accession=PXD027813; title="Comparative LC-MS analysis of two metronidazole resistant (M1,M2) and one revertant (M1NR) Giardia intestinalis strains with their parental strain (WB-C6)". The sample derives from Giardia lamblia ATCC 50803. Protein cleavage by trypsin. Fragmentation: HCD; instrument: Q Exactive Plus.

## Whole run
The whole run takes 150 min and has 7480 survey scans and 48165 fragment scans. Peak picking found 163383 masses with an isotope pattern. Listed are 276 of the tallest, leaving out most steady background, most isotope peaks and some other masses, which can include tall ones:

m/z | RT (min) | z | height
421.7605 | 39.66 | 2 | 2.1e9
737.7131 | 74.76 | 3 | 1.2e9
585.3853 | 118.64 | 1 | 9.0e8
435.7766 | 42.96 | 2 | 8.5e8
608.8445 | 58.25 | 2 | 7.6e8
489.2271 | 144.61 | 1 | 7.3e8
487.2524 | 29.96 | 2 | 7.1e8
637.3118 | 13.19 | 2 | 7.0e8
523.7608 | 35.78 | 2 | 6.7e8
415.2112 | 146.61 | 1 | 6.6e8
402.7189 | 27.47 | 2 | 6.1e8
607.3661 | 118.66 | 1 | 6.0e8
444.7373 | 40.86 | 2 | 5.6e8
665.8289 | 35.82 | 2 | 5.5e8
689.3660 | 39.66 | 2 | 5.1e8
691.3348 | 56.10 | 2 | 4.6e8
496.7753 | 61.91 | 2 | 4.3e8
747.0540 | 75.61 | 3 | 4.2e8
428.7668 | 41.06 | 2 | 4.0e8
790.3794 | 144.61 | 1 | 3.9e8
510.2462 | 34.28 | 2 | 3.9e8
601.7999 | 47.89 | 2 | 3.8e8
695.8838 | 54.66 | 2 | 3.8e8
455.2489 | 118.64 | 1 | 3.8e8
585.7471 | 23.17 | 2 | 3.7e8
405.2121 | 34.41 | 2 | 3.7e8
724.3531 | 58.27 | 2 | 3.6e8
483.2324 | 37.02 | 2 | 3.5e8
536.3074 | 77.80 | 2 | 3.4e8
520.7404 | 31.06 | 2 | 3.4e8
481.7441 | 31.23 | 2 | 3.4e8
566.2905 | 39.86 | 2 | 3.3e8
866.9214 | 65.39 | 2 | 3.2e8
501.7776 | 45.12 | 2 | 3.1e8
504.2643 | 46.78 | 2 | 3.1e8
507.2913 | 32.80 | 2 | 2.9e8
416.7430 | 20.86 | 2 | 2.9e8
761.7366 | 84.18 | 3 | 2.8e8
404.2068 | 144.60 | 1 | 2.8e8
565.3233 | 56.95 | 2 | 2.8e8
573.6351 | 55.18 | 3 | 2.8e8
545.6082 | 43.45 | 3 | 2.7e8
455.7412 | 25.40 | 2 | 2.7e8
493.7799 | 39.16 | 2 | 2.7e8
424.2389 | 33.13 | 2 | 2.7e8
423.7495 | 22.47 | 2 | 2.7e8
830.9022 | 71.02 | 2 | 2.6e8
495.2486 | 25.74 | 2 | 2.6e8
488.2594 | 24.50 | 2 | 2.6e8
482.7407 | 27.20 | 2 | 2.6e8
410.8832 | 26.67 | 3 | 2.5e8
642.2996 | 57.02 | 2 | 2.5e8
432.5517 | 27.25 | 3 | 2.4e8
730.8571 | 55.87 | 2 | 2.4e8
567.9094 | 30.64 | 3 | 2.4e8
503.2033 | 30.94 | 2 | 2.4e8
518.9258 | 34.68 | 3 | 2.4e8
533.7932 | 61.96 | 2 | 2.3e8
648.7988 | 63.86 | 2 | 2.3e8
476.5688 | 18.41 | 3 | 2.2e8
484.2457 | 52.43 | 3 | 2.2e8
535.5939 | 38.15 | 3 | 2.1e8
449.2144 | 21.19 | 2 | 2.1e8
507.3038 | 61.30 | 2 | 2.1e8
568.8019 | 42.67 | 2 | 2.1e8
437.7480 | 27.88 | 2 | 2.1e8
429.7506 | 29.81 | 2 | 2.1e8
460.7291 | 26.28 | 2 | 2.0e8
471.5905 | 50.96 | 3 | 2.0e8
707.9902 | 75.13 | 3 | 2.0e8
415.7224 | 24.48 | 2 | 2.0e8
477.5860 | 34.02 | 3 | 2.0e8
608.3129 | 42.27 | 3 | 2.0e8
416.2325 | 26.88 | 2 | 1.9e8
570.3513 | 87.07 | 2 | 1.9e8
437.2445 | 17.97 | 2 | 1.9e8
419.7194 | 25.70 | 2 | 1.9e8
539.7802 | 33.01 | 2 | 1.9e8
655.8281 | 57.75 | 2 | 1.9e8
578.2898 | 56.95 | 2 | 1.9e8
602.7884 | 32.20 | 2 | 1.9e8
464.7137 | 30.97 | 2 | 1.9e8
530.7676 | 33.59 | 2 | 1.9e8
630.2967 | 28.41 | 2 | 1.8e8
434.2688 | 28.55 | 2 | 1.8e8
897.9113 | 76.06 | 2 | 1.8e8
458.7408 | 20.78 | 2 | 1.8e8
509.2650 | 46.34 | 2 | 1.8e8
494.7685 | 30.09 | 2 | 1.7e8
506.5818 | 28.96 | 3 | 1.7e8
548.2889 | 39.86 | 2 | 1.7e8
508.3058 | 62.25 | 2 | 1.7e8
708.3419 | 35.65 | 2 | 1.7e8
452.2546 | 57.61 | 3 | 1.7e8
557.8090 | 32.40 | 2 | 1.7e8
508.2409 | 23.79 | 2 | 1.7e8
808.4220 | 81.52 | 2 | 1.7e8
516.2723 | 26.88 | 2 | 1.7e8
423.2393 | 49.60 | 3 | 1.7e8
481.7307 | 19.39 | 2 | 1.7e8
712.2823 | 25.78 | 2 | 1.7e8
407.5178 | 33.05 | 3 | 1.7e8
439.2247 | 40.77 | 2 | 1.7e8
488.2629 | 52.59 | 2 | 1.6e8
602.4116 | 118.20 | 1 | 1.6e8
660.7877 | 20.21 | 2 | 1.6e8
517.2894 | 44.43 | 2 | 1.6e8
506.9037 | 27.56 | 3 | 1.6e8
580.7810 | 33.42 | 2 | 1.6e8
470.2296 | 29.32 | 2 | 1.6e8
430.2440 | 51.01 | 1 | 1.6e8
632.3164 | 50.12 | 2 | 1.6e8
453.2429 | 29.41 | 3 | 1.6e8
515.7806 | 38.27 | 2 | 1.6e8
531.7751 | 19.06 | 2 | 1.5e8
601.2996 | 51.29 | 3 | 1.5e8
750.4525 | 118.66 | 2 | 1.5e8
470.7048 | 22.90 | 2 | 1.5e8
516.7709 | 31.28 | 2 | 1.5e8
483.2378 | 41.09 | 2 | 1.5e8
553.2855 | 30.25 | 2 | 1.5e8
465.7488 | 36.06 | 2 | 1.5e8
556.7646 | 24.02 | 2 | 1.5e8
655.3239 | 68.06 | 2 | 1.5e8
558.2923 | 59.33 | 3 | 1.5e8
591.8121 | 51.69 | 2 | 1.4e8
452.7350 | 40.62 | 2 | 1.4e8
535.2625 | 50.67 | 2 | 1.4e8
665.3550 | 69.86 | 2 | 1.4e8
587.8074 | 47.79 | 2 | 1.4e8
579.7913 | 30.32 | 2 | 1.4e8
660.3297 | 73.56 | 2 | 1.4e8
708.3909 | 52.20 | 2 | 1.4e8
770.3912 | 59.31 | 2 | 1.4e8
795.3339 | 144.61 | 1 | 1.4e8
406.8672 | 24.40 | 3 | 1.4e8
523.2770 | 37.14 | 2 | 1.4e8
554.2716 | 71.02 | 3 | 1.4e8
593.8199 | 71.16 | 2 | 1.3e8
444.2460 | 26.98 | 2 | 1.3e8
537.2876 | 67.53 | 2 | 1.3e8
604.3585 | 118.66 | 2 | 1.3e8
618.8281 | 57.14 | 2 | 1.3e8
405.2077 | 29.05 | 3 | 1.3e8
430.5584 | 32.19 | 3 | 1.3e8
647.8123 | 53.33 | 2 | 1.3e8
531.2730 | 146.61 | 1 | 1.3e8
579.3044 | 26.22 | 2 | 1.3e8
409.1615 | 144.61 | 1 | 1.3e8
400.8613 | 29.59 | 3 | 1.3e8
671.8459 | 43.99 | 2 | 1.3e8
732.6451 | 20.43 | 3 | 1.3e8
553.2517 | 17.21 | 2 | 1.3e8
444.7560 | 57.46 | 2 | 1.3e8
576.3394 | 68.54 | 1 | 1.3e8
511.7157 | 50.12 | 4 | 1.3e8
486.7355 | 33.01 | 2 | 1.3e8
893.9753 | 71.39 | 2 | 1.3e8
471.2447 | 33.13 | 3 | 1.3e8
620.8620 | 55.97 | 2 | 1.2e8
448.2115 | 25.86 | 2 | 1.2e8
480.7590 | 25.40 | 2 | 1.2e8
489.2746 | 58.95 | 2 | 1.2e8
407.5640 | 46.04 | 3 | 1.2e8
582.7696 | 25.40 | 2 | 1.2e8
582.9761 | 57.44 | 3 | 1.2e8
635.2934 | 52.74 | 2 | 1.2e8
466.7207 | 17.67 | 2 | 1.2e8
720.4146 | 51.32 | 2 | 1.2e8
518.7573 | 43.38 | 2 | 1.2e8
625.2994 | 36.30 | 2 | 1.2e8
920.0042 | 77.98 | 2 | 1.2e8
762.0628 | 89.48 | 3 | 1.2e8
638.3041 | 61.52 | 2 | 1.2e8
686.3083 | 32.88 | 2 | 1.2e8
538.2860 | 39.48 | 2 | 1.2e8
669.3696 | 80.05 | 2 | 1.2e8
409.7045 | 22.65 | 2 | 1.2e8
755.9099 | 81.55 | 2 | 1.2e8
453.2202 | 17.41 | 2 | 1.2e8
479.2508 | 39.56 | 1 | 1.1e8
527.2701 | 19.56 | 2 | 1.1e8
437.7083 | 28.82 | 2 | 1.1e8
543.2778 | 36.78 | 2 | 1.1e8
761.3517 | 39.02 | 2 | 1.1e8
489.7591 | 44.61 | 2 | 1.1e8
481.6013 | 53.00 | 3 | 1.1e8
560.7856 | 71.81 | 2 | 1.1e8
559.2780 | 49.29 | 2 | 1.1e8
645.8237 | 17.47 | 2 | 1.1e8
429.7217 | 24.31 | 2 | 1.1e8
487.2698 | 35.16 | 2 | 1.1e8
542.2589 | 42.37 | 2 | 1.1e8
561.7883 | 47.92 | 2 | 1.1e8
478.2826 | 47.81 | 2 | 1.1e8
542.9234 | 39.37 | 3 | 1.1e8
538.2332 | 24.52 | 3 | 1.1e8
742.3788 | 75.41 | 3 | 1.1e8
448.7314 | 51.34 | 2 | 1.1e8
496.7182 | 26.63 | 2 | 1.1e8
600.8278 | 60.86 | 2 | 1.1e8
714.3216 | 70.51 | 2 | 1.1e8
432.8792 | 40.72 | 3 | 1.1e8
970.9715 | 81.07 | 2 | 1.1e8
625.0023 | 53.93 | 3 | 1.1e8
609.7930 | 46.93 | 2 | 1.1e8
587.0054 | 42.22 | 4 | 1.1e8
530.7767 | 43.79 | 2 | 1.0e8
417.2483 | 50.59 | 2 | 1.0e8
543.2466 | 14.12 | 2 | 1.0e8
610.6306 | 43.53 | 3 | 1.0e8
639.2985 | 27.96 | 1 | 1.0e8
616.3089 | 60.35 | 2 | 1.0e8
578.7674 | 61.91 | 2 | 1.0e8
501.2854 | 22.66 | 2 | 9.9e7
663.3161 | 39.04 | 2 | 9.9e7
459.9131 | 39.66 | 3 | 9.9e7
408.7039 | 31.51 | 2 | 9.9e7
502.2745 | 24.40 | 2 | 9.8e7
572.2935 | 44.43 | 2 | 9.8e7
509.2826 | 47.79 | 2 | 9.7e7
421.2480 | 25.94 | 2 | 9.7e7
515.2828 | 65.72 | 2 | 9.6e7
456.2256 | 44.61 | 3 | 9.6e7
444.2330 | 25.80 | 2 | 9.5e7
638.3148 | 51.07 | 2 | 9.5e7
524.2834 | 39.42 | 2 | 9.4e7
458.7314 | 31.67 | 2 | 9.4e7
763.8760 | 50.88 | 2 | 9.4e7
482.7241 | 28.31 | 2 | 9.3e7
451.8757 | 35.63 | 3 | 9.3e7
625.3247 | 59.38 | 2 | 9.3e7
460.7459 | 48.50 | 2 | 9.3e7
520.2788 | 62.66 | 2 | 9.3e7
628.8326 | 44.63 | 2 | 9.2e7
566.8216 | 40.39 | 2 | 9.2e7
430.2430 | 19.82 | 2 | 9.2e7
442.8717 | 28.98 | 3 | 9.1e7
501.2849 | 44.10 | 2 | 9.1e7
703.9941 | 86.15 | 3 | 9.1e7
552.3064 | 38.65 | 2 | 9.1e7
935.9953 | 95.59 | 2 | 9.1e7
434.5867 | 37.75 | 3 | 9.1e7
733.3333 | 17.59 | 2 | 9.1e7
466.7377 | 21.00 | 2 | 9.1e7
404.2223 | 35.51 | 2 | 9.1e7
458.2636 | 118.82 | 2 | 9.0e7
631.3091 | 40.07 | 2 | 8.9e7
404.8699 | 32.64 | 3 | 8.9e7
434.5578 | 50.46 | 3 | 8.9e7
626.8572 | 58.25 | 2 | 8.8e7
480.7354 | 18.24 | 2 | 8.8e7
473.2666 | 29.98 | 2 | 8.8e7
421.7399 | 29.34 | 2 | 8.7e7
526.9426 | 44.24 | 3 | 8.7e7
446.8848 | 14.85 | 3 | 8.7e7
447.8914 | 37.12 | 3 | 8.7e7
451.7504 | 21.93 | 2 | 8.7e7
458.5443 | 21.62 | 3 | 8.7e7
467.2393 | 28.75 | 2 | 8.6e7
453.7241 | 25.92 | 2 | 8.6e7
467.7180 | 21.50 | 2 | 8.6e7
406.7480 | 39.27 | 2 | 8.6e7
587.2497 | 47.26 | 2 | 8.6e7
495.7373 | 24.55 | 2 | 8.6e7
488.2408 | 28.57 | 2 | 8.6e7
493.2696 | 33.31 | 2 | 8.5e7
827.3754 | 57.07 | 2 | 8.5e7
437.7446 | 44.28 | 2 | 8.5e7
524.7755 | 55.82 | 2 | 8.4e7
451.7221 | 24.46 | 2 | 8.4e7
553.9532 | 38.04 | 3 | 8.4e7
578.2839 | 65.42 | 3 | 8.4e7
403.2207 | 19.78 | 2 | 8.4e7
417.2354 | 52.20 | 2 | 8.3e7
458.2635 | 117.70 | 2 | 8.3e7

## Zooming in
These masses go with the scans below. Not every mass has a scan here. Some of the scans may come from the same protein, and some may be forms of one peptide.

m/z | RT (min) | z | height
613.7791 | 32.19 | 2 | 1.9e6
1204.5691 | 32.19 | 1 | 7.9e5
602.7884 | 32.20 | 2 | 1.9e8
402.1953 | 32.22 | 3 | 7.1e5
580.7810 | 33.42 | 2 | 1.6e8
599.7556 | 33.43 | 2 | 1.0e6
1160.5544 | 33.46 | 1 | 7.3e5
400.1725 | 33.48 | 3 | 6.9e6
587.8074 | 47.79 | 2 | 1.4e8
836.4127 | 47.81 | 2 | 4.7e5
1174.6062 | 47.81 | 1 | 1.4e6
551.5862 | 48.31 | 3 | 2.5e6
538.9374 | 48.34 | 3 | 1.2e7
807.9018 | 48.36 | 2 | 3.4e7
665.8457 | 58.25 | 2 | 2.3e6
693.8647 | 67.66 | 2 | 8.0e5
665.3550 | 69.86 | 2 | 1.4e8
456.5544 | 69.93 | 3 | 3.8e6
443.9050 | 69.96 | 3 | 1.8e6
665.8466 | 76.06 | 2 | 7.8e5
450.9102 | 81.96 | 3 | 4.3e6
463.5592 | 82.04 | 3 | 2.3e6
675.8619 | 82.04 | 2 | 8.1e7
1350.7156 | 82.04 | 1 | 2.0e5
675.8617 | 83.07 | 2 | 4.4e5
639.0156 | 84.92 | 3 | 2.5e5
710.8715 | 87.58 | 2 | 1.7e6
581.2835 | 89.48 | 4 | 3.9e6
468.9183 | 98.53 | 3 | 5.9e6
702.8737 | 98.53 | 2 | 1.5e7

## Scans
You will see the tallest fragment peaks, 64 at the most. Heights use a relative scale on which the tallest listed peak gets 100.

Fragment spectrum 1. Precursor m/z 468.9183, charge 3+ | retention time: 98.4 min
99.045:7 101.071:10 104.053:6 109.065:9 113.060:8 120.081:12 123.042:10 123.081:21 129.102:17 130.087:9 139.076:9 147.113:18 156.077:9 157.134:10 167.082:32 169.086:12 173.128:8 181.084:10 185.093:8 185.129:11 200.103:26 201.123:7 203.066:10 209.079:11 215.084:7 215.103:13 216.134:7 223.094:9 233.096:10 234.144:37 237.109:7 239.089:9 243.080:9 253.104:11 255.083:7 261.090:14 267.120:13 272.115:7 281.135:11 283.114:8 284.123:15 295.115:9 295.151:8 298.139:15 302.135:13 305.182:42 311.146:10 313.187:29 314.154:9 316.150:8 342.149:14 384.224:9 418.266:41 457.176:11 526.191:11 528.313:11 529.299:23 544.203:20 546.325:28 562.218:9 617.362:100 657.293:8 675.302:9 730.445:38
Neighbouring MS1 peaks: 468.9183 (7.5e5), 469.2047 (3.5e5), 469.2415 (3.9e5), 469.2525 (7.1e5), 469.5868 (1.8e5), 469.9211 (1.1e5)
Proposed sequence: EMVDSLLAQLASK (almost certain)
Fragment matches:
ion	m/z
imm(Q)	101.071
imm(M)	104.053
y1-H2O	129.102
y1-NH3	130.087
y1	147.113
internal LA-CO	157.134
internal LA	185.129
internal AQ	200.103
y4-NH3++	201.123
internal DS	203.066
internal VD	215.103
y2-H2O	216.134
a2	233.096
y2	234.144
b2-H2O	243.080
b2	261.090
internal VDS-H2O	284.123
internal DSL-H2O	298.139
internal VDS	302.135
y3	305.182
internal LAQ	313.187
internal DSL	316.150
b3-H2O	342.149
internal AQLA	384.224
y4	418.266
b4-H2O	457.176
y5-H2O	528.313
y5-NH3	529.299
b5-H2O	544.203
y5	546.325
b5	562.218
y6	617.362
b6-H2O	657.293
b6	675.302
y7	730.445

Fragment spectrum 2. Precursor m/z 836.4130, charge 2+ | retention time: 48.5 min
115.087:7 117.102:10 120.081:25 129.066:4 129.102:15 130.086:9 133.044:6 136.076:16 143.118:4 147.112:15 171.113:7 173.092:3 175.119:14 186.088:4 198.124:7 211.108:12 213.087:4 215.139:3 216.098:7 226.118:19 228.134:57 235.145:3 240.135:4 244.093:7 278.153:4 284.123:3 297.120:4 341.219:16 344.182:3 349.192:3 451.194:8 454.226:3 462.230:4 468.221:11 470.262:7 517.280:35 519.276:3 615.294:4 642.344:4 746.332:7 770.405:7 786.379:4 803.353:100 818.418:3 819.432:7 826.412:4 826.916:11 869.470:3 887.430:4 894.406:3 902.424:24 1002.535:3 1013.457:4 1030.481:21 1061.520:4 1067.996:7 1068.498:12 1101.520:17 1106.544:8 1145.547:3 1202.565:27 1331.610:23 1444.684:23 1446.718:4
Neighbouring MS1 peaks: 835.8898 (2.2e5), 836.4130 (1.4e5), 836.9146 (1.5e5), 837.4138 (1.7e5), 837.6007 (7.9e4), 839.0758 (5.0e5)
Proposed sequence: VQLETAQVPEDTE(+57.02)R (more likely than not)
Fragment matches:
ion	m/z
internal TA	173.092
y1	175.119
b2-NH3	211.108
b2	228.134
b3	341.219
internal LET	344.182
y3	462.230
b4	470.262
b6	642.344
b7	770.405
y6	803.353
b8	869.470
y7	902.424
y8-NH3	1013.457
y8	1030.481
y9	1101.520
y10	1202.565
y11	1331.610
y12	1444.684

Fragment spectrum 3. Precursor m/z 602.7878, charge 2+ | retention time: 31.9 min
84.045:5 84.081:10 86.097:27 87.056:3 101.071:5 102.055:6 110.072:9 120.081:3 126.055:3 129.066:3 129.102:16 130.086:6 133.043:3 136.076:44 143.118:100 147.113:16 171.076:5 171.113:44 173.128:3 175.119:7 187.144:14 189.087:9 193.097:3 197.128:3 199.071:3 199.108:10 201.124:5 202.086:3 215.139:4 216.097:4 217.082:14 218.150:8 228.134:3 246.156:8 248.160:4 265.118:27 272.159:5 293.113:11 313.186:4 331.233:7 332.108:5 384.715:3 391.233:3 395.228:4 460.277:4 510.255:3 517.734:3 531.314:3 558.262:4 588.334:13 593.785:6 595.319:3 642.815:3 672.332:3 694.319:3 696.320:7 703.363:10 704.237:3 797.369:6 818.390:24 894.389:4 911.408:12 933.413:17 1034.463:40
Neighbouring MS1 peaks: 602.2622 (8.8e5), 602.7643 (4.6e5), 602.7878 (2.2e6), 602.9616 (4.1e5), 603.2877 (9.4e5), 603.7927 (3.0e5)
Proposed sequence: AVTDDDGAELAK (almost certain)
Fragment matches:
ion	m/z
imm(E-H2O)	84.045
imm(K-NH3)	84.081
imm(L/I)	86.097
internal GA-CO	101.071
imm(E)	102.055
internal GA	129.066
y1-H2O	129.102
y1-NH3	130.086
a2	143.118
y1	147.113
b2	171.113
internal TD-CO	189.087
internal TD-H2O	199.071
y2-NH3	201.124
internal TD	217.082
y2	218.150
b3	272.159
y3	331.233
internal TDD	332.108
y4	460.277
y10++	517.734
y5	531.314
y11-H2O++	558.262
y6	588.334
precursor-H2O++	593.785
y7	703.363
y8	818.390
y9	933.413
y10	1034.463

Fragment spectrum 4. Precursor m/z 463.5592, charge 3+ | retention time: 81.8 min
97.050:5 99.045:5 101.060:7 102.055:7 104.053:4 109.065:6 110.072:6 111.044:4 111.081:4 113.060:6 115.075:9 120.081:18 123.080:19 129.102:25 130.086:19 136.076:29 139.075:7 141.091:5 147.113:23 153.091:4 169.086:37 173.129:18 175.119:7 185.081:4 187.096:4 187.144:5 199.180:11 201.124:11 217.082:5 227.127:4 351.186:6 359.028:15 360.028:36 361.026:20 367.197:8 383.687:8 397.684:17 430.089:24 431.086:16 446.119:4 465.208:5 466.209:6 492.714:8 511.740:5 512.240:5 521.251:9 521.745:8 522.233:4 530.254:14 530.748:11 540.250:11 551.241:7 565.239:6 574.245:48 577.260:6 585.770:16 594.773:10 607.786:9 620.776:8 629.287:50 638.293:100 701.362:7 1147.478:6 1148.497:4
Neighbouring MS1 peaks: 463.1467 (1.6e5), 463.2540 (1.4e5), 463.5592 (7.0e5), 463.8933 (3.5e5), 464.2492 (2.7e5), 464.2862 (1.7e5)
Proposed sequence: LSELLAEVEGYK, carrying a calcium ion in place of two protons (+37.947 Da) at an undetermined site (about even)
Fragment matches:
ion	m/z
imm(E)	102.055
y1-H2O	129.102
y1-NH3	130.086
imm(Y)	136.076
y1	147.113
a2	173.129
b2	201.124
y3	367.197
y9-H2O++	521.251
y9-NH3++	521.745
y9++	530.254
y10-H2O++	585.770
y10++	594.773
y11-H2O++	629.287
y11++	638.293

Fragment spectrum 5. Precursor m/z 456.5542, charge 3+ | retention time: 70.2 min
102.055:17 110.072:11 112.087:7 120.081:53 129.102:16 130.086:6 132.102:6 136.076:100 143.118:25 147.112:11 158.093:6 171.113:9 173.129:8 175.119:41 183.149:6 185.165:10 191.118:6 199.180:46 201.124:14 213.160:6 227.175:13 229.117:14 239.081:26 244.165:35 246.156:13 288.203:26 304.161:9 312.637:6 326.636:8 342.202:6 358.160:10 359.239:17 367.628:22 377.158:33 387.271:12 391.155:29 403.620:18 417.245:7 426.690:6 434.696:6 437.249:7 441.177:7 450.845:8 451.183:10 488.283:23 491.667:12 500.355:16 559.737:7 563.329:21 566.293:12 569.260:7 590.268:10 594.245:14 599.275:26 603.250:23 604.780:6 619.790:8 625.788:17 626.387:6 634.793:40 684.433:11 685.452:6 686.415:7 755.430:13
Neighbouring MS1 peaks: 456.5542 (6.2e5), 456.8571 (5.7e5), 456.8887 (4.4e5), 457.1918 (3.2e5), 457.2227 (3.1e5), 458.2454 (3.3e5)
Proposed sequence: VASLENEVAELR + a calcium ion in place of two protons (+37.947 Da) (site open) (highly likely)
Fragment matches:
ion	m/z
imm(E)	102.055
imm(R-NH3)	112.087
a2	143.118
y1-NH3	158.093
b2	171.113
y1	175.119
y2	288.203
y3	417.245
y7++	434.696
y4	488.283
y10-H2O++	590.268
y10++	599.275
y11-H2O++	625.788
y11++	634.793

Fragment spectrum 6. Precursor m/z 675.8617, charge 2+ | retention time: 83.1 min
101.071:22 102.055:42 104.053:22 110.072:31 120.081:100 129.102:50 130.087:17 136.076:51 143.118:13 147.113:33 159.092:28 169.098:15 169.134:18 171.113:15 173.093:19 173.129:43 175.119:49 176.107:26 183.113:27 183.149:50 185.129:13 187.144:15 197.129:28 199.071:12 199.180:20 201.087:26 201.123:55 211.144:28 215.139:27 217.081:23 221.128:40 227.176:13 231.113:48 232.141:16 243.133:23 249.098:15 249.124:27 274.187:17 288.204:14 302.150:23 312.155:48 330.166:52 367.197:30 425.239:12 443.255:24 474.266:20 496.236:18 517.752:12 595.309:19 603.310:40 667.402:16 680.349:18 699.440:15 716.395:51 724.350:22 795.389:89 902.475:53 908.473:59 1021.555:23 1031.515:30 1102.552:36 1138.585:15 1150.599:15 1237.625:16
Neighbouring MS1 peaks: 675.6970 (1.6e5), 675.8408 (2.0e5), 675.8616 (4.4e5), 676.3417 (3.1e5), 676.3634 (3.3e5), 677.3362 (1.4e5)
Proposed sequence: LSELLAEVEGYK (almost certain)
Fragment matches:
ion	m/z
imm(E)	102.055
y1-H2O	129.102
y1-NH3	130.087
imm(Y)	136.076
y1	147.113
a2	173.129
b2-H2O	183.113
b2	201.123
b3-H2O	312.155
b3	330.166
y3	367.197
b4-H2O	425.239
y4	496.236
y5	595.309
y6	724.350
y7	795.389
y8	908.473
y9	1021.555
y10	1150.599
y11	1237.625

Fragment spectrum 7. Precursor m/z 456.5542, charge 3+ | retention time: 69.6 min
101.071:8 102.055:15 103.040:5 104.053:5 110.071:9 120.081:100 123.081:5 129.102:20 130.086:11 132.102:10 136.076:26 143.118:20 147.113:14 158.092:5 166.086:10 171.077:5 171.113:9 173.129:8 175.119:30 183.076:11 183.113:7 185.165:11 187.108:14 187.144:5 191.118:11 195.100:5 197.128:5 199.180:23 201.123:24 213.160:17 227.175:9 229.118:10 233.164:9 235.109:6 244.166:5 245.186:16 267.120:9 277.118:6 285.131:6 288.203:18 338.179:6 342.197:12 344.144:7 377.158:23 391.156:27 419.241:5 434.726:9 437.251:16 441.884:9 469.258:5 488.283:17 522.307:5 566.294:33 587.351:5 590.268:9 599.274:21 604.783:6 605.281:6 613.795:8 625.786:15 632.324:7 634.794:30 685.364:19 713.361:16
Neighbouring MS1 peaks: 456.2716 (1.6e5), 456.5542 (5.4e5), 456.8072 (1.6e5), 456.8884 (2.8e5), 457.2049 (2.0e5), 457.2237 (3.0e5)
Same precursor as scan 5. A modification may sit on another residue here, which would move the fragments between the two sites. Shared peaks include scan 5's b2, y1, y2, y4, y10++ and y11++.
Proposed sequence: VASLENEVAELR, carrying a calcium ion in place of two protons (+37.947 Da) at an undetermined site (highly likely)
Fragment matches:
ion	m/z
imm(E)	102.055
a2	143.118
y1-NH3	158.092
b2	171.113
y1	175.119
y2	288.203
y4	488.283
y5	587.351
y10-H2O++	590.268
y10++	599.274
y11-H2O++	625.786
y11++	634.794

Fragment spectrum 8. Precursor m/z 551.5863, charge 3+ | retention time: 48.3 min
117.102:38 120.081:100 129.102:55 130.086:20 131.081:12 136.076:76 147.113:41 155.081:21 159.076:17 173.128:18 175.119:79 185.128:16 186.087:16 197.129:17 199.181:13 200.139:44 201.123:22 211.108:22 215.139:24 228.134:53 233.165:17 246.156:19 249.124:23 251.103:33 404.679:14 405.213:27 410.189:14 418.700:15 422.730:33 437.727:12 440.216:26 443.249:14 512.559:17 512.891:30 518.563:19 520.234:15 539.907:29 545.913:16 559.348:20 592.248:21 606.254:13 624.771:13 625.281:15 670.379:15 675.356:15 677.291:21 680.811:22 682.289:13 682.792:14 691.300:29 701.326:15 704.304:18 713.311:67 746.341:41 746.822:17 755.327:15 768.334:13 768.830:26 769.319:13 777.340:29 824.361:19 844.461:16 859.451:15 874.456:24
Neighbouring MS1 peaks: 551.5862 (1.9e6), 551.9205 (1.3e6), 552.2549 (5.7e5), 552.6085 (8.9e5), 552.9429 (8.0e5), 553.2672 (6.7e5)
Proposed sequence: VQLETAQVPEDTER and a calcium ion in place of two protons (+37.947 Da), position not fixed by the fragments (about even)
Fragment matches:
ion	m/z
y1	175.119
a2	200.139
b2-NH3	211.108
b2	228.134
y3	405.213
y13+++	518.563
y4	520.234
precursor-NH3+++	545.913
y12-H2O++	704.304
y12++	713.311
y13-H2O++	768.334
y13-NH3++	768.830
y13++	777.340

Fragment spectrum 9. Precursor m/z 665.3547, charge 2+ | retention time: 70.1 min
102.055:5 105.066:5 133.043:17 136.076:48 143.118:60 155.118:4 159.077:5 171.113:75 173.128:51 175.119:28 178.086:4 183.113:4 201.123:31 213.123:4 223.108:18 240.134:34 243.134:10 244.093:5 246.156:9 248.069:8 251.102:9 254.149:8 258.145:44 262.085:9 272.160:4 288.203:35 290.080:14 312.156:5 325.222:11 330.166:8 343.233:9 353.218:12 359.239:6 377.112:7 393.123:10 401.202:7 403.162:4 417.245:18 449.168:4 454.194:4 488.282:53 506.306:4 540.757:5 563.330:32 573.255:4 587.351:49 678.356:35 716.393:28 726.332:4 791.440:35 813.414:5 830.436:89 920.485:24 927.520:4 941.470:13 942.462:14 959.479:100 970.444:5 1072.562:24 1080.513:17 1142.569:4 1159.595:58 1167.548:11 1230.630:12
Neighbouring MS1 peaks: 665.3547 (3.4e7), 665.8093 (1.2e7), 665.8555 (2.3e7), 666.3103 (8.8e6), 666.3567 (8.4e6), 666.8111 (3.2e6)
Compared with scan 5, this peptide measures about 37.95 Da lighter. Shared peaks include scan 5's b2, y1, y2, y3 and y4.
Proposed sequence: VASLENEVAELR (almost certain)
Fragment matches:
ion	m/z
imm(E)	102.055
a2	143.118
internal AS	159.077
b2	171.113
internal SL-CO	173.128
y1	175.119
internal SL-H2O	183.113
internal SL	201.123
b3-H2O	240.134
internal LE	243.134
internal EN	244.093
internal ASL-H2O	254.149
b3	258.145
internal ASL	272.160
y2	288.203
internal SLE-H2O	312.156
internal SLE	330.166
b4-H2O	353.218
internal ASLE	401.202
y3	417.245
y4	488.282
y5	587.351
y6	716.393
b7-NH3	726.332
y7-NH3	813.414
y7	830.436
y8-H2O	941.470
y8	959.479
y9	1072.562
y10-NH3	1142.569
y10	1159.595
y11	1230.630
Another precursor seems to contribute: YSC(+57.02)ELDGFIAR (2+, m/z 665.81): y2 246.156, b2 251.102, y3 359.239, y4 506.306, y5 563.330, y6 678.356, y7 791.440, y8 920.485, y9 1080.513, y10 1167.548

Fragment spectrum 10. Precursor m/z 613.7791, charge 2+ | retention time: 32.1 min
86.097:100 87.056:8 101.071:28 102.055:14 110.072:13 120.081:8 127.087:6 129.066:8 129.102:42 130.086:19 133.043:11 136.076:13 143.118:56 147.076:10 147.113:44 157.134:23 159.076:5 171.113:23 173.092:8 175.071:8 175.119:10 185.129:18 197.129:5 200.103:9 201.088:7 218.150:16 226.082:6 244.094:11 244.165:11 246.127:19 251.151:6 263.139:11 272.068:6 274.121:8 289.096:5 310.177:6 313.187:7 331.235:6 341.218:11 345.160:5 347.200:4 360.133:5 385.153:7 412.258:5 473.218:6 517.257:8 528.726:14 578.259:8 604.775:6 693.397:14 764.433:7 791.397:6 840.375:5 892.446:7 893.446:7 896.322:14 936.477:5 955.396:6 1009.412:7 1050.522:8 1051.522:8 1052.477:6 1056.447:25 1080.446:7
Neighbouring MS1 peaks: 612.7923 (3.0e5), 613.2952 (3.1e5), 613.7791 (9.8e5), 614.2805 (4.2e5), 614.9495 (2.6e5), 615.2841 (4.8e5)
Compared with scan 3, this peptide measures about 21.98 Da heavier. Recurring here: that scan's b2, y1, y2 and y3. Shifted by that mass, divided by the ion's charge: scan 3's y8 to 840.375, y9 to 955.396, y10 to 1056.447, y10++ to 528.726.
Proposed sequence: AVTDDDGAELAK, carrying a sodium ion in place of a proton (+21.982 Da) at an undetermined site (highly likely)
Fragment matches:
ion	m/z
imm(L/I)	86.097
internal GA-CO	101.071
imm(E)	102.055
internal GA	129.066
y1-H2O	129.102
y1-NH3	130.086
a2	143.118
y1	147.113
internal LA-CO	157.134
b2	171.113
internal AE-CO	173.092
internal LA	185.129
internal AE	201.088
y2	218.150
internal DGA	244.094
a3	244.165
y3	331.235
y10++	528.726
y11++	578.259
precursor-H2O++	604.775
y8	840.375
b9	896.322
y9	955.396
b10	1009.412
y10	1056.447
b11	1080.446

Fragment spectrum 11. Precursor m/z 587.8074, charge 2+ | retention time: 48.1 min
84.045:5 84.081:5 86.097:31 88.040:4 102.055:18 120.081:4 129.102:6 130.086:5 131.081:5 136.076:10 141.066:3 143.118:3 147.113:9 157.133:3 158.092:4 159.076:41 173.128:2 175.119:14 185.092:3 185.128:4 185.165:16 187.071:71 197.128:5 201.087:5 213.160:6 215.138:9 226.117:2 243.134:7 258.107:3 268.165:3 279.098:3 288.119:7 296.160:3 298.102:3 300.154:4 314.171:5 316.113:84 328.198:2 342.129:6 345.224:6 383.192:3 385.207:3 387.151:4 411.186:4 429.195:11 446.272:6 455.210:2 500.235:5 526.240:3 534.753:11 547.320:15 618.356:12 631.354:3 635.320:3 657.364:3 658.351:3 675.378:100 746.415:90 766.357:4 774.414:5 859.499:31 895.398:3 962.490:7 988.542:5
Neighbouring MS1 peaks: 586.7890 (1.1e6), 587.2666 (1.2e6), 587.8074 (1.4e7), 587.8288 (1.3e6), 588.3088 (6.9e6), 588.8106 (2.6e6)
Proposed sequence: DAELAGATTGLR (almost certain)
Fragment matches:
ion	m/z
imm(E-H2O)	84.045
imm(L/I)	86.097
a1	88.040
imm(E)	102.055
internal LA-CO	157.133
y1-NH3	158.092
a2	159.076
y1	175.119
internal LA	185.128
b2	187.071
internal AE	201.087
internal EL-CO	215.138
internal EL	243.134
a3	288.119
internal AEL-H2O	296.160
b3-H2O	298.102
internal AEL	314.171
b3	316.113
y3-NH3	328.198
y3	345.224
internal AELA	385.207
b4-H2O	411.186
b4	429.195
y4	446.272
b5	500.235
y5	547.320
y6	618.356
y7-H2O	657.364
y7-NH3	658.351
y7	675.378
y8	746.415
y9	859.499
y10	988.542

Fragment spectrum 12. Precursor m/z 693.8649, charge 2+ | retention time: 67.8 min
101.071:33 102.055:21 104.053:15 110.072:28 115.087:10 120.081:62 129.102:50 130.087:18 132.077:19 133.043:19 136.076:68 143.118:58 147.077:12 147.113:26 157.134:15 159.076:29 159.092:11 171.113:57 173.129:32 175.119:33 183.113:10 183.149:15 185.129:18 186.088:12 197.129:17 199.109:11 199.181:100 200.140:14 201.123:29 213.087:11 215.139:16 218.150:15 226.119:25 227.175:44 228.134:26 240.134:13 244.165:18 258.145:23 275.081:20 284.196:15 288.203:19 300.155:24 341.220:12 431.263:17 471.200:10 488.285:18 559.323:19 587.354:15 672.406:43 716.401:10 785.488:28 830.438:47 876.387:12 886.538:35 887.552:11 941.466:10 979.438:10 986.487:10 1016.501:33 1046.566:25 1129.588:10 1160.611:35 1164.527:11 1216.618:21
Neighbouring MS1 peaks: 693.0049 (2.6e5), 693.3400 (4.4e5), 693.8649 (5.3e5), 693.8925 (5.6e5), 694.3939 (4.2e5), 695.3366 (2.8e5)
Relative to scan 9, the neutral mass is about 57.02 Da heavier. Recurring here: scan 9's b2, b3, y1, y2, y4, y5, y6 and y7. Shifted by that mass: that scan's y8 to 1016.501, y9 to 1129.588, y10 to 1216.618.
Proposed sequence: VASLE(+57.02)NEVAELR (highly likely)
Fragment matches:
ion	m/z
imm(E)	102.055
a2	143.118
b2	171.113
y1	175.119
b3-H2O	240.134
b3	258.145
y2	288.203
internal EVA	300.155
y4	488.285
y5	587.354
y6	716.401
y7	830.438
y8	1016.501
y9	1129.588
y10	1216.618

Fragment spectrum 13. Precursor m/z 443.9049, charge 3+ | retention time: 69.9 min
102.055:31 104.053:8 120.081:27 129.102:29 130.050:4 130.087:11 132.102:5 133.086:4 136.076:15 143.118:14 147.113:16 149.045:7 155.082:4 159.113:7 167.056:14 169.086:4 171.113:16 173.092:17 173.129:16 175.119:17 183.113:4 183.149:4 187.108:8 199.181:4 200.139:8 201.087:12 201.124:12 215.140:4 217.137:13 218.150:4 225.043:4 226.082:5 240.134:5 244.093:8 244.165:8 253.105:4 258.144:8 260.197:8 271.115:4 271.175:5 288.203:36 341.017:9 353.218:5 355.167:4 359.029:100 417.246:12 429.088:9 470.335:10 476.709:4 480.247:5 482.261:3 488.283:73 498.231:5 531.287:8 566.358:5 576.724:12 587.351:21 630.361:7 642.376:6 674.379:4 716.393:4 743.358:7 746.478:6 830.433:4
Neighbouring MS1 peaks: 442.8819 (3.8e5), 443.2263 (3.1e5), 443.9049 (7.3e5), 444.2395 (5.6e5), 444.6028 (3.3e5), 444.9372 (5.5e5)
The same neutral mass as scan 9, at another charge and at about the same time. The peaks in common include scan 9's b3, y1, y2, y3, y4, y5, y6 and y7.
Proposed sequence: VASLENEVAELR (almost certain)
Fragment matches:
ion	m/z
imm(E)	102.055
a2	143.118
b2	171.113
y1	175.119
b3-H2O	240.134
b3	258.144
y2-NH3	271.175
y2	288.203
b4-H2O	353.218
y3	417.246
y8++	480.247
b5-H2O	482.261
y4	488.283
y5	587.351
y6	716.393
b7	743.358
y7	830.433

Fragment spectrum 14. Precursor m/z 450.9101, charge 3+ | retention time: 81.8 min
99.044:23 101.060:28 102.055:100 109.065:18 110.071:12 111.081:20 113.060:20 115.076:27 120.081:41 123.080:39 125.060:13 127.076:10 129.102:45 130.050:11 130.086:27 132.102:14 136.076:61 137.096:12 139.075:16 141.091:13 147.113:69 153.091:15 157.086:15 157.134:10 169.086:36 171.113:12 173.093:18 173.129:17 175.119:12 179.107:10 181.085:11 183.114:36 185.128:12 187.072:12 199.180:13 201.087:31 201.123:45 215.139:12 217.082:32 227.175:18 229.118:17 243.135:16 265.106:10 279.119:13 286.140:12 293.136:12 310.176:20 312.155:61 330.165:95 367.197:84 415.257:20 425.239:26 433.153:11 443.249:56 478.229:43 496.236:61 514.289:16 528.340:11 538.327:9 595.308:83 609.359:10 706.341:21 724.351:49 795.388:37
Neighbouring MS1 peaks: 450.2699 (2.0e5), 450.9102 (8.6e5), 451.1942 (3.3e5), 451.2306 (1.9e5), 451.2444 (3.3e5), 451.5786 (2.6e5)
The same neutral mass as scan 6, at another charge. Shared peaks include scan 6's b2, b3, y1, y3, y4, y5, y6 and y7.
Proposed sequence: LSELLAEVEGYK (almost certain)
Fragment matches:
ion	m/z
imm(E)	102.055
y1-H2O	129.102
y1-NH3	130.086
imm(Y)	136.076
y1	147.113
internal LA-CO	157.134
internal AE-CO	173.093
a2	173.129
b2-H2O	183.114
internal LA	185.128
internal EG	187.072
internal LL-CO	199.180
internal AE	201.087
b2	201.123
internal EL-CO	215.139
internal SE	217.082
internal LL	227.175
internal EV	229.118
internal EL	243.135
internal VEG	286.140
y2	310.176
b3-H2O	312.155
b3	330.165
y3	367.197
a4	415.257
b4-H2O	425.239
b4	443.249
y4-H2O	478.229
y4	496.236
b5-H2O	538.327
y5	595.308
b6-H2O	609.359
y6-H2O	706.341
y6	724.351
y7	795.388

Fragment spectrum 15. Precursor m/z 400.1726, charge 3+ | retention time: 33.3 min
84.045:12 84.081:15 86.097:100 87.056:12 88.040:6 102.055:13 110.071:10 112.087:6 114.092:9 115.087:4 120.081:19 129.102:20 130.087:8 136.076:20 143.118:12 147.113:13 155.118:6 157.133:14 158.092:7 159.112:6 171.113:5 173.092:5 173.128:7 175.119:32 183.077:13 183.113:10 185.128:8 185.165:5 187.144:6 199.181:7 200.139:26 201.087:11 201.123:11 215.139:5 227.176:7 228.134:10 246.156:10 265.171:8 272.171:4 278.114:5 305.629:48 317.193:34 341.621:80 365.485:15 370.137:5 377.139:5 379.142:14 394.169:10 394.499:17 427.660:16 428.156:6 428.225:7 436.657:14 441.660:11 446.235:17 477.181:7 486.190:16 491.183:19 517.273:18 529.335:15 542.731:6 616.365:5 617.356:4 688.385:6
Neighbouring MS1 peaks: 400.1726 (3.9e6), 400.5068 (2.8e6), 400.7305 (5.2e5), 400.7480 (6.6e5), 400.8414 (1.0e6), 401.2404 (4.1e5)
Proposed sequence: NLVDSDAEAAR and a calcium ion in place of two protons (+37.947 Da), position not fixed by the fragments (highly likely)
Fragment matches:
ion	m/z
imm(E-H2O)	84.045
imm(L/I)	86.097
a1	87.056
imm(D)	88.040
imm(E)	102.055
imm(R-NH3)	112.087
y1-NH3	158.092
y1	175.119
a2	200.139
b2	228.134
y2	246.156
y3	317.193
precursor-H2O+++	394.169
precursor-NH3+++	394.499
y4-H2O	428.225
y8++	436.657
y4	446.235
y9-H2O++	477.181
y9++	486.190
y5	517.273
y10++	542.731

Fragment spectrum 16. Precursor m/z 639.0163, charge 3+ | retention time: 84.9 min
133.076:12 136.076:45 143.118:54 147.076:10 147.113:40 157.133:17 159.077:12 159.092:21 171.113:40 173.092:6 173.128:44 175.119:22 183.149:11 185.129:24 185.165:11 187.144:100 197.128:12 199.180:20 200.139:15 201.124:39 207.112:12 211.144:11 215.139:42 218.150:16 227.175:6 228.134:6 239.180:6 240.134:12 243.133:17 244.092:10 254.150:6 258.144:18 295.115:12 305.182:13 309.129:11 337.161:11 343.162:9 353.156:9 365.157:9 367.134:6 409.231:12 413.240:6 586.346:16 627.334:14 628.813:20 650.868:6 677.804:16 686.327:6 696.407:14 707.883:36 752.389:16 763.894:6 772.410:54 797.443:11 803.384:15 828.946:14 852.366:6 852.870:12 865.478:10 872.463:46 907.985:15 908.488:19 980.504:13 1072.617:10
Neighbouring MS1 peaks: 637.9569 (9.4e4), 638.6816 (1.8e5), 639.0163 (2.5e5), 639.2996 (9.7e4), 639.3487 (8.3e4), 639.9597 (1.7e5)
Proposed sequence: VASLENEVAELRGQLSAK isolated at M+1 (almost certain)
Fragment matches:
ion	m/z
a2	143.118
y1	147.113
b2	171.113
y2-H2O	200.139
y2-NH3	201.124
y2	218.150
b3-H2O	240.134
b3	258.144
y3	305.182
internal NEV	343.162
internal VAEL	413.240
y11++	586.346
y12++	650.868
y13++	707.883
y14-NH3++	763.894
y14++	772.410
y15++	828.946
y16++	872.463
y17++	907.985
y17++ 13C	908.488
y10	1072.617

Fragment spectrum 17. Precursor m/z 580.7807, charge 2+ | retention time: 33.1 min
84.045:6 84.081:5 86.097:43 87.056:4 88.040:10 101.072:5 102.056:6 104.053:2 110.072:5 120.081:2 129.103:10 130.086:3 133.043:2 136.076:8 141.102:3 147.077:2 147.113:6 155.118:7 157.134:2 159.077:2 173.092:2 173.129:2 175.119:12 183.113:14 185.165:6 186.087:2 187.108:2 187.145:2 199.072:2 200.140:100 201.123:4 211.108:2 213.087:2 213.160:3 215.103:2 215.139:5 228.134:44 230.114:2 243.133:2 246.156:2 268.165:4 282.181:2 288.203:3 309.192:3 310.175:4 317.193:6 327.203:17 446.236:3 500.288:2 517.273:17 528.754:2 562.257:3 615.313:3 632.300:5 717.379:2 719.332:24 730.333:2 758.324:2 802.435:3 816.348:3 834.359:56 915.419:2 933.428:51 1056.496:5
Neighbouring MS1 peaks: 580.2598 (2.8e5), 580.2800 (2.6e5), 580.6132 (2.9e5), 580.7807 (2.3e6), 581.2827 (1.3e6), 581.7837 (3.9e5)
Against scan 15, the neutral mass is about 37.95 Da lighter. Recurring here: scan 15's b2, y1, y2, y3, y4 and y5.
Proposed sequence: NLVDSDAEAAR (almost certain)
Fragment matches:
ion	m/z
imm(E-H2O)	84.045
imm(L/I)	86.097
a1	87.056
imm(D)	88.040
imm(E)	102.056
y1	175.119
internal LV-CO	185.165
internal VD-CO	187.108
a2	200.140
b2-NH3	211.108
internal LV	213.160
internal VD	215.103
b2	228.134
y2	246.156
b3-H2O	309.192
b3-NH3	310.175
y3	317.193
b3	327.203
y4	446.236
y5	517.273
y6	632.300
y7	719.332
y8-H2O	816.348
y8	834.359
y9	933.428

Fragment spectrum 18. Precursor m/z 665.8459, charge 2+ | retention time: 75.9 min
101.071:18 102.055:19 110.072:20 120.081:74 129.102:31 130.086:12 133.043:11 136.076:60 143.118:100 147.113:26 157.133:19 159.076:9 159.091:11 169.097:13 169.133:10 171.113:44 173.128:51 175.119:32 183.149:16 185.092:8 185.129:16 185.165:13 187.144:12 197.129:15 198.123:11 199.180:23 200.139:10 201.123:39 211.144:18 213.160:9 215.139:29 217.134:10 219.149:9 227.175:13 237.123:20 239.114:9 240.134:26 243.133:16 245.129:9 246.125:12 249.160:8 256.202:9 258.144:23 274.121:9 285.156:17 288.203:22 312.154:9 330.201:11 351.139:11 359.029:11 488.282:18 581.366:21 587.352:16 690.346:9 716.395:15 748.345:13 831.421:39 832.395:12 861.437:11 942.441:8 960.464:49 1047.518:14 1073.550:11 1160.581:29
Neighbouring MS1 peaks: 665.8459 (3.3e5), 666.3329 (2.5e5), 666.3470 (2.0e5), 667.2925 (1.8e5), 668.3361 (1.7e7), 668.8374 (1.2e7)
Compared with scan 9, this peptide measures about 0.98 Da heavier. Shared peaks include scan 9's b2, b3, y1, y2, y4, y5 and y6. Shifted by that mass: scan 9's y7 to 831.421, y8 to 960.464, y9 to 1073.550, y10 to 1160.581.
Proposed sequence: VASLEN(+0.98)EVAELR (almost certain)
Fragment matches:
ion	m/z
imm(E)	102.055
a2	143.118
b2	171.113
y1	175.119
b3-H2O	240.134
b3	258.144
y2	288.203
y4	488.282
y5	587.352
y6	716.395
y7	831.421
y8	960.464
y9	1073.550
y10	1160.581

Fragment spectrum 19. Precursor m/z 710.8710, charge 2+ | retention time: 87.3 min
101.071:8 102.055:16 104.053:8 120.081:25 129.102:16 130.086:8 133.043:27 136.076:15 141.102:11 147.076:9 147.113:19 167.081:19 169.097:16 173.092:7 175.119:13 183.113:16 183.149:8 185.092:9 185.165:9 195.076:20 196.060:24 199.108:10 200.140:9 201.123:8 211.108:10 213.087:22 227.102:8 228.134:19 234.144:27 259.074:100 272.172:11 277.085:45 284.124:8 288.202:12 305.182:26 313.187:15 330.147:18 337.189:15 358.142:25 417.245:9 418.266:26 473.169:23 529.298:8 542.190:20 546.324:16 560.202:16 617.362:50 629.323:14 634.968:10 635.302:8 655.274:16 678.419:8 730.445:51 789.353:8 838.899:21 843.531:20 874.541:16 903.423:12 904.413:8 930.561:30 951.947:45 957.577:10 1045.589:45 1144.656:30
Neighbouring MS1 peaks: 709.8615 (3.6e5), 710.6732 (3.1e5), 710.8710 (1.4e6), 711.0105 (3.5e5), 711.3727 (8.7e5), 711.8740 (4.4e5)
Relative to scan 1, this peptide measures about 15.99 Da heavier. Shared peaks include that scan's y1, y2, y3, y4, y5, y6 and y7. Moved by the same mass: scan 1's b2 to 277.085.
Proposed sequence: EM(+15.99)VDSLLAQLASK (almost certain)
Fragment matches:
ion	m/z
imm(Q)	101.071
a1	102.055
imm(M)	104.053
y1-H2O	129.102
y1-NH3	130.086
y1	147.113
internal SL-H2O	183.113
internal SL	201.123
b2-CH4SO	213.087
y2	234.144
b2-H2O	259.074
b2	277.085
y3	305.182
internal LAQ	313.187
b3-H2O	358.142
y4	418.266
b4-H2O	473.169
y5-NH3	529.298
y5	546.324
b5-H2O	560.202
y6	617.362
y7	730.445
y8	843.531
y9	930.561
y10	1045.589
y11	1144.656

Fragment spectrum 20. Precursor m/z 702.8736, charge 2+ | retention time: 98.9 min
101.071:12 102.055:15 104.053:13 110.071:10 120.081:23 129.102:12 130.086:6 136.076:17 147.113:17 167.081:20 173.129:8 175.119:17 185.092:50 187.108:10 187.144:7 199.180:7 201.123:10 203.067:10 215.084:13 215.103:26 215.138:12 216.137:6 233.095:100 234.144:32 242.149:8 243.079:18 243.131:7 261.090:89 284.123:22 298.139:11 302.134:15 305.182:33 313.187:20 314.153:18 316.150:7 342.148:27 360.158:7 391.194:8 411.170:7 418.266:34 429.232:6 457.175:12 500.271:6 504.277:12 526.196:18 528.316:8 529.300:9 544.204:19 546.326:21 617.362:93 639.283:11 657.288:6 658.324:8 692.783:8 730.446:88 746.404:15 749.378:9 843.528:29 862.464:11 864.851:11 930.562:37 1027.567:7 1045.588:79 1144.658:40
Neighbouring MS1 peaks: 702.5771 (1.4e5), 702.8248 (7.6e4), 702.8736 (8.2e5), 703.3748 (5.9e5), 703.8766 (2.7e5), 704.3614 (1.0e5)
The same neutral mass as scan 1, in a different charge state. Recurring here: scan 1's b2, y1, y2, y3, y4, y5, y6 and y7.
Proposed sequence: EMVDSLLAQLASK (almost certain)
Fragment matches:
ion	m/z
imm(Q)	101.071
a1	102.055
imm(M)	104.053
y1-H2O	129.102
y1-NH3	130.086
y1	147.113
internal SL-CO	173.129
internal VD-CO	187.108
internal SL	201.123
internal DS	203.067
internal VD	215.103
y2-H2O	216.137
a2	233.095
y2	234.144
internal QL	242.149
b2-H2O	243.079
b2	261.090
internal VDS-H2O	284.123
internal DSL-H2O	298.139
internal VDS	302.134
y3	305.182
internal LAQ	313.187
internal DSL	316.150
b3-H2O	342.148
b3	360.158
y4	418.266
internal DSLL	429.232
b4-H2O	457.175
y5-H2O	528.316
y5-NH3	529.300
b5-H2O	544.204
y5	546.326
y6	617.362
b6-H2O	657.288
y7	730.446
y8	843.528
y9	930.562
y10	1045.588
y11	1144.658

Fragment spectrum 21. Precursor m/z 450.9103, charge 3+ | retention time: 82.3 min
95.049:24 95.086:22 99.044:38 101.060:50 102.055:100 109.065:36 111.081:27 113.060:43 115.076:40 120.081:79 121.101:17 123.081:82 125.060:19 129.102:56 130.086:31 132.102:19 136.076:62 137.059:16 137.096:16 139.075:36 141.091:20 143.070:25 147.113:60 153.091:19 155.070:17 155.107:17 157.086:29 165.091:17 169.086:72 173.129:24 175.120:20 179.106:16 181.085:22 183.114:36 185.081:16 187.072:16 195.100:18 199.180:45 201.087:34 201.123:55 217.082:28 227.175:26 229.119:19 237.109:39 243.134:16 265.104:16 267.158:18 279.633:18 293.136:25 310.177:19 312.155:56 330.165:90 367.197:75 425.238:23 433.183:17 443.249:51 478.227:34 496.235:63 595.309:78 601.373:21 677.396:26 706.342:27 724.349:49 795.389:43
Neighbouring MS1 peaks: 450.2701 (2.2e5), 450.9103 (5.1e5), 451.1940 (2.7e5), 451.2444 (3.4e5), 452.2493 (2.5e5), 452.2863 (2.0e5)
The same neutral mass as scan 6, at another charge. Recurring here: that scan's b2, b3, y1, y3, y4, y5, y6 and y7.
Proposed sequence: LSELLAEVEGYK (almost certain)
Fragment matches:
ion	m/z
imm(E)	102.055
y1-H2O	129.102
y1-NH3	130.086
imm(Y)	136.076
y1	147.113
a2	173.129
b2-H2O	183.114
b2	201.123
y2	310.177
b3-H2O	312.155
b3	330.165
y3	367.197
b4-H2O	425.238
b4	443.249
y4-H2O	478.227
y4	496.235
y5	595.309
y6-H2O	706.342
y6	724.349
y7	795.389

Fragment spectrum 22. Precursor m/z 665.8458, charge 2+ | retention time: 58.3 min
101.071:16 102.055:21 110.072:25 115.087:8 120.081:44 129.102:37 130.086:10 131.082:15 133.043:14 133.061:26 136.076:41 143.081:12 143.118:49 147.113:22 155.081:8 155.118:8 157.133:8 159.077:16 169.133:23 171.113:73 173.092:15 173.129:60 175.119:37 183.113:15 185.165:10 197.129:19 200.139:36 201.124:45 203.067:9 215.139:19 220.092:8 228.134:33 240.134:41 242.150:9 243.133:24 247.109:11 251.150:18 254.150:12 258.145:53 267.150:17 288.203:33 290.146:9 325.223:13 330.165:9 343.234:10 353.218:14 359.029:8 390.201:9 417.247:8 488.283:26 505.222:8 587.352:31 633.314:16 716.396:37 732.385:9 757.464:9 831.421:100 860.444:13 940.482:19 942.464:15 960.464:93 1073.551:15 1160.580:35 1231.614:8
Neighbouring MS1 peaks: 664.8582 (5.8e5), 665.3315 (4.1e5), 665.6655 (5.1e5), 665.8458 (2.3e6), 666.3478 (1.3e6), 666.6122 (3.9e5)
The same precursor as scan 18, but 18 min earlier. Recurring here: scan 18's y2, y4, y5, y6, y7, y8, y9 and y10.
Proposed sequence: VASLEN(+0.98)EVAELR (almost certain)
Fragment matches:
ion	m/z
imm(E)	102.055
internal AS-CO	131.082
a2	143.118
internal AS	159.077
b2	171.113
internal SL-CO	173.129
y1	175.119
internal SL-H2O	183.113
internal SL	201.124
internal LE-CO	215.139
b3-H2O	240.134
internal LE	243.133
b3	258.145
y2	288.203
internal SLE	330.165
b4-H2O	353.218
y3	417.247
y4	488.283
y5	587.352
y6	716.396
y7	831.421
y8	960.464
y9	1073.551
y10	1160.580
y11	1231.614

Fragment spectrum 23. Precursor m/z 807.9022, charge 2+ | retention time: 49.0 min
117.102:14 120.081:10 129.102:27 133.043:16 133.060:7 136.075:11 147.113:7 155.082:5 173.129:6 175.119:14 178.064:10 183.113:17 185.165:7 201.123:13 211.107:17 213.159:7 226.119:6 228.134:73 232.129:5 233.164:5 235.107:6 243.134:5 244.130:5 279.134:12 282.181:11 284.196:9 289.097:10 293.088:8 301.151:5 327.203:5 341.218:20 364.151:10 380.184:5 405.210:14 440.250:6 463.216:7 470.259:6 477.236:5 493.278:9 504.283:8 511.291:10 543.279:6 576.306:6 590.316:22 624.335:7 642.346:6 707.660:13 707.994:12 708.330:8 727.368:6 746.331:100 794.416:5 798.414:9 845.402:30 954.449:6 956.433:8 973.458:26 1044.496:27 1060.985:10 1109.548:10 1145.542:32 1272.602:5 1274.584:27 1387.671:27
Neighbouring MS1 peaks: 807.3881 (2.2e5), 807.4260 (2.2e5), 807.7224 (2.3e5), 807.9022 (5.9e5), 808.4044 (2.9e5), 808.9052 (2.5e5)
Proposed sequence: VQLETAQVPEDTER (almost certain)
Fragment matches:
ion	m/z
y1	175.119
b2-NH3	211.107
b2	228.134
internal LE	243.134
internal TAQ	301.151
b3	341.218
y3	405.210
b4	470.259
b6-H2O	624.335
b6	642.346
y6	746.331
y7	845.402
y8-NH3	956.433
y8	973.458
y9	1044.496
y10	1145.542
y11	1274.584
y12	1387.671

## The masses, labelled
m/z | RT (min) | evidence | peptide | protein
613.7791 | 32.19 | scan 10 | AVTDDDGAELAK, carrying a sodium ion in place of a proton (+21.982 Da) at an undetermined site | Axoneme-associated protein GASP-180 (A0A644EY22)
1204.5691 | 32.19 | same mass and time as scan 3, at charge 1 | AVTDDDGAELAK | Axoneme-associated protein GASP-180 (A0A644EY22)
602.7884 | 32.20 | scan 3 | AVTDDDGAELAK | Axoneme-associated protein GASP-180 (A0A644EY22)
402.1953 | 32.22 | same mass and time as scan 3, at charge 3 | AVTDDDGAELAK | Axoneme-associated protein GASP-180 (A0A644EY22)
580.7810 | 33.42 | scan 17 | NLVDSDAEAAR | Axoneme-associated protein GASP-180 (A0A644EY22)
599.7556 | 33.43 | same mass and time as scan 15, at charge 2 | NLVDSDAEAAR, carrying a calcium ion in place of two protons (+37.947 Da) at an undetermined site | Axoneme-associated protein GASP-180 (A0A644EY22)
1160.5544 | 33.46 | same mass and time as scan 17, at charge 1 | NLVDSDAEAAR | Axoneme-associated protein GASP-180 (A0A644EY22)
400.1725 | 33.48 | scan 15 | NLVDSDAEAAR and a calcium ion in place of two protons (+37.947 Da), position not fixed by the fragments | Axoneme-associated protein GASP-180 (A0A644EY22)
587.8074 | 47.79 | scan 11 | DAELAGATTGLR | Axoneme-associated protein GASP-180 (A0A644EY22)
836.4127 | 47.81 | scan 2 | VQLETAQVPEDTE(+57.02)R (uncertain) | Axoneme-associated protein GASP-180 (A0A644EY22), if the peptide is right
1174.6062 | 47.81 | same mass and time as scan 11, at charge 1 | DAELAGATTGLR | Axoneme-associated protein GASP-180 (A0A644EY22)
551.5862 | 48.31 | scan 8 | VQLETAQVPEDTER + a calcium ion in place of two protons (+37.947 Da) (site open) (only a guess) | Axoneme-associated protein GASP-180 (A0A644EY22), if the peptide is right
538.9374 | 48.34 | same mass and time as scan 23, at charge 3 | VQLETAQVPEDTER | Axoneme-associated protein GASP-180 (A0A644EY22)
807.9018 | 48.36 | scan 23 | VQLETAQVPEDTER | Axoneme-associated protein GASP-180 (A0A644EY22)
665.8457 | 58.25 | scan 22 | VASLEN(+0.98)EVAELR | Axoneme-associated protein GASP-180 (A0A644EY22)
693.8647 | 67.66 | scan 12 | VASLE(+57.02)NEVAELR | Axoneme-associated protein GASP-180 (A0A644EY22)
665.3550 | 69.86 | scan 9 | VASLENEVAELR | Axoneme-associated protein GASP-180 (A0A644EY22)
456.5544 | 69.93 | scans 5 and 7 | VASLENEVAELR with a calcium ion in place of two protons (+37.947 Da); the site is not settled | Axoneme-associated protein GASP-180 (A0A644EY22)
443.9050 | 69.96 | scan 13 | VASLENEVAELR | Axoneme-associated protein GASP-180 (A0A644EY22)
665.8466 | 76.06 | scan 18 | VASLEN(+0.98)EVAELR | Axoneme-associated protein GASP-180 (A0A644EY22)
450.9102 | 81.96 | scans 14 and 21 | LSELLAEVEGYK | Axoneme-associated protein GASP-180 (A0A644EY22)
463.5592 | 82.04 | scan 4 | LSELLAEVEGYK + a calcium ion in place of two protons (+37.947 Da) (site open) (only a guess) | Axoneme-associated protein GASP-180 (A0A644EY22), if the peptide is right
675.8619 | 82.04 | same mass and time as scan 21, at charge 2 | LSELLAEVEGYK | Axoneme-associated protein GASP-180 (A0A644EY22)
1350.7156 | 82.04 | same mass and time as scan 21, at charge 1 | LSELLAEVEGYK | Axoneme-associated protein GASP-180 (A0A644EY22)
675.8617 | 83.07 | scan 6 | LSELLAEVEGYK | Axoneme-associated protein GASP-180 (A0A644EY22)
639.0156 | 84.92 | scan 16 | VASLENEVAELRGQLSAK isolated at M+1 | Axoneme-associated protein GASP-180 (A0A644EY22)
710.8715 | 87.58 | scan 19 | EM(+15.99)VDSLLAQLASK | Axoneme-associated protein GASP-180 (A0A644EY22)
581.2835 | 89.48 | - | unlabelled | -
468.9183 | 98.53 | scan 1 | EMVDSLLAQLASK | Axoneme-associated protein GASP-180 (A0A644EY22)
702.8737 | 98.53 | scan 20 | EMVDSLLAQLASK | Axoneme-associated protein GASP-180 (A0A644EY22)

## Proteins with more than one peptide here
- Scans 1, 3, 5, 6, 7, 9, 10, 11, 12, 13, 14, 15, 16, 17, 18, 19, 20, 21, 22 and 23: 8 peptides of Axoneme-associated protein GASP-180 (GL50803_0061565, A0A644EY22). These scans cover residues 1109-1120, 1128-1164, 1167-1184, 1194-1204 and 1214-1227 of its 1627 residues. Scans 2, 4 and 8 may belong here too.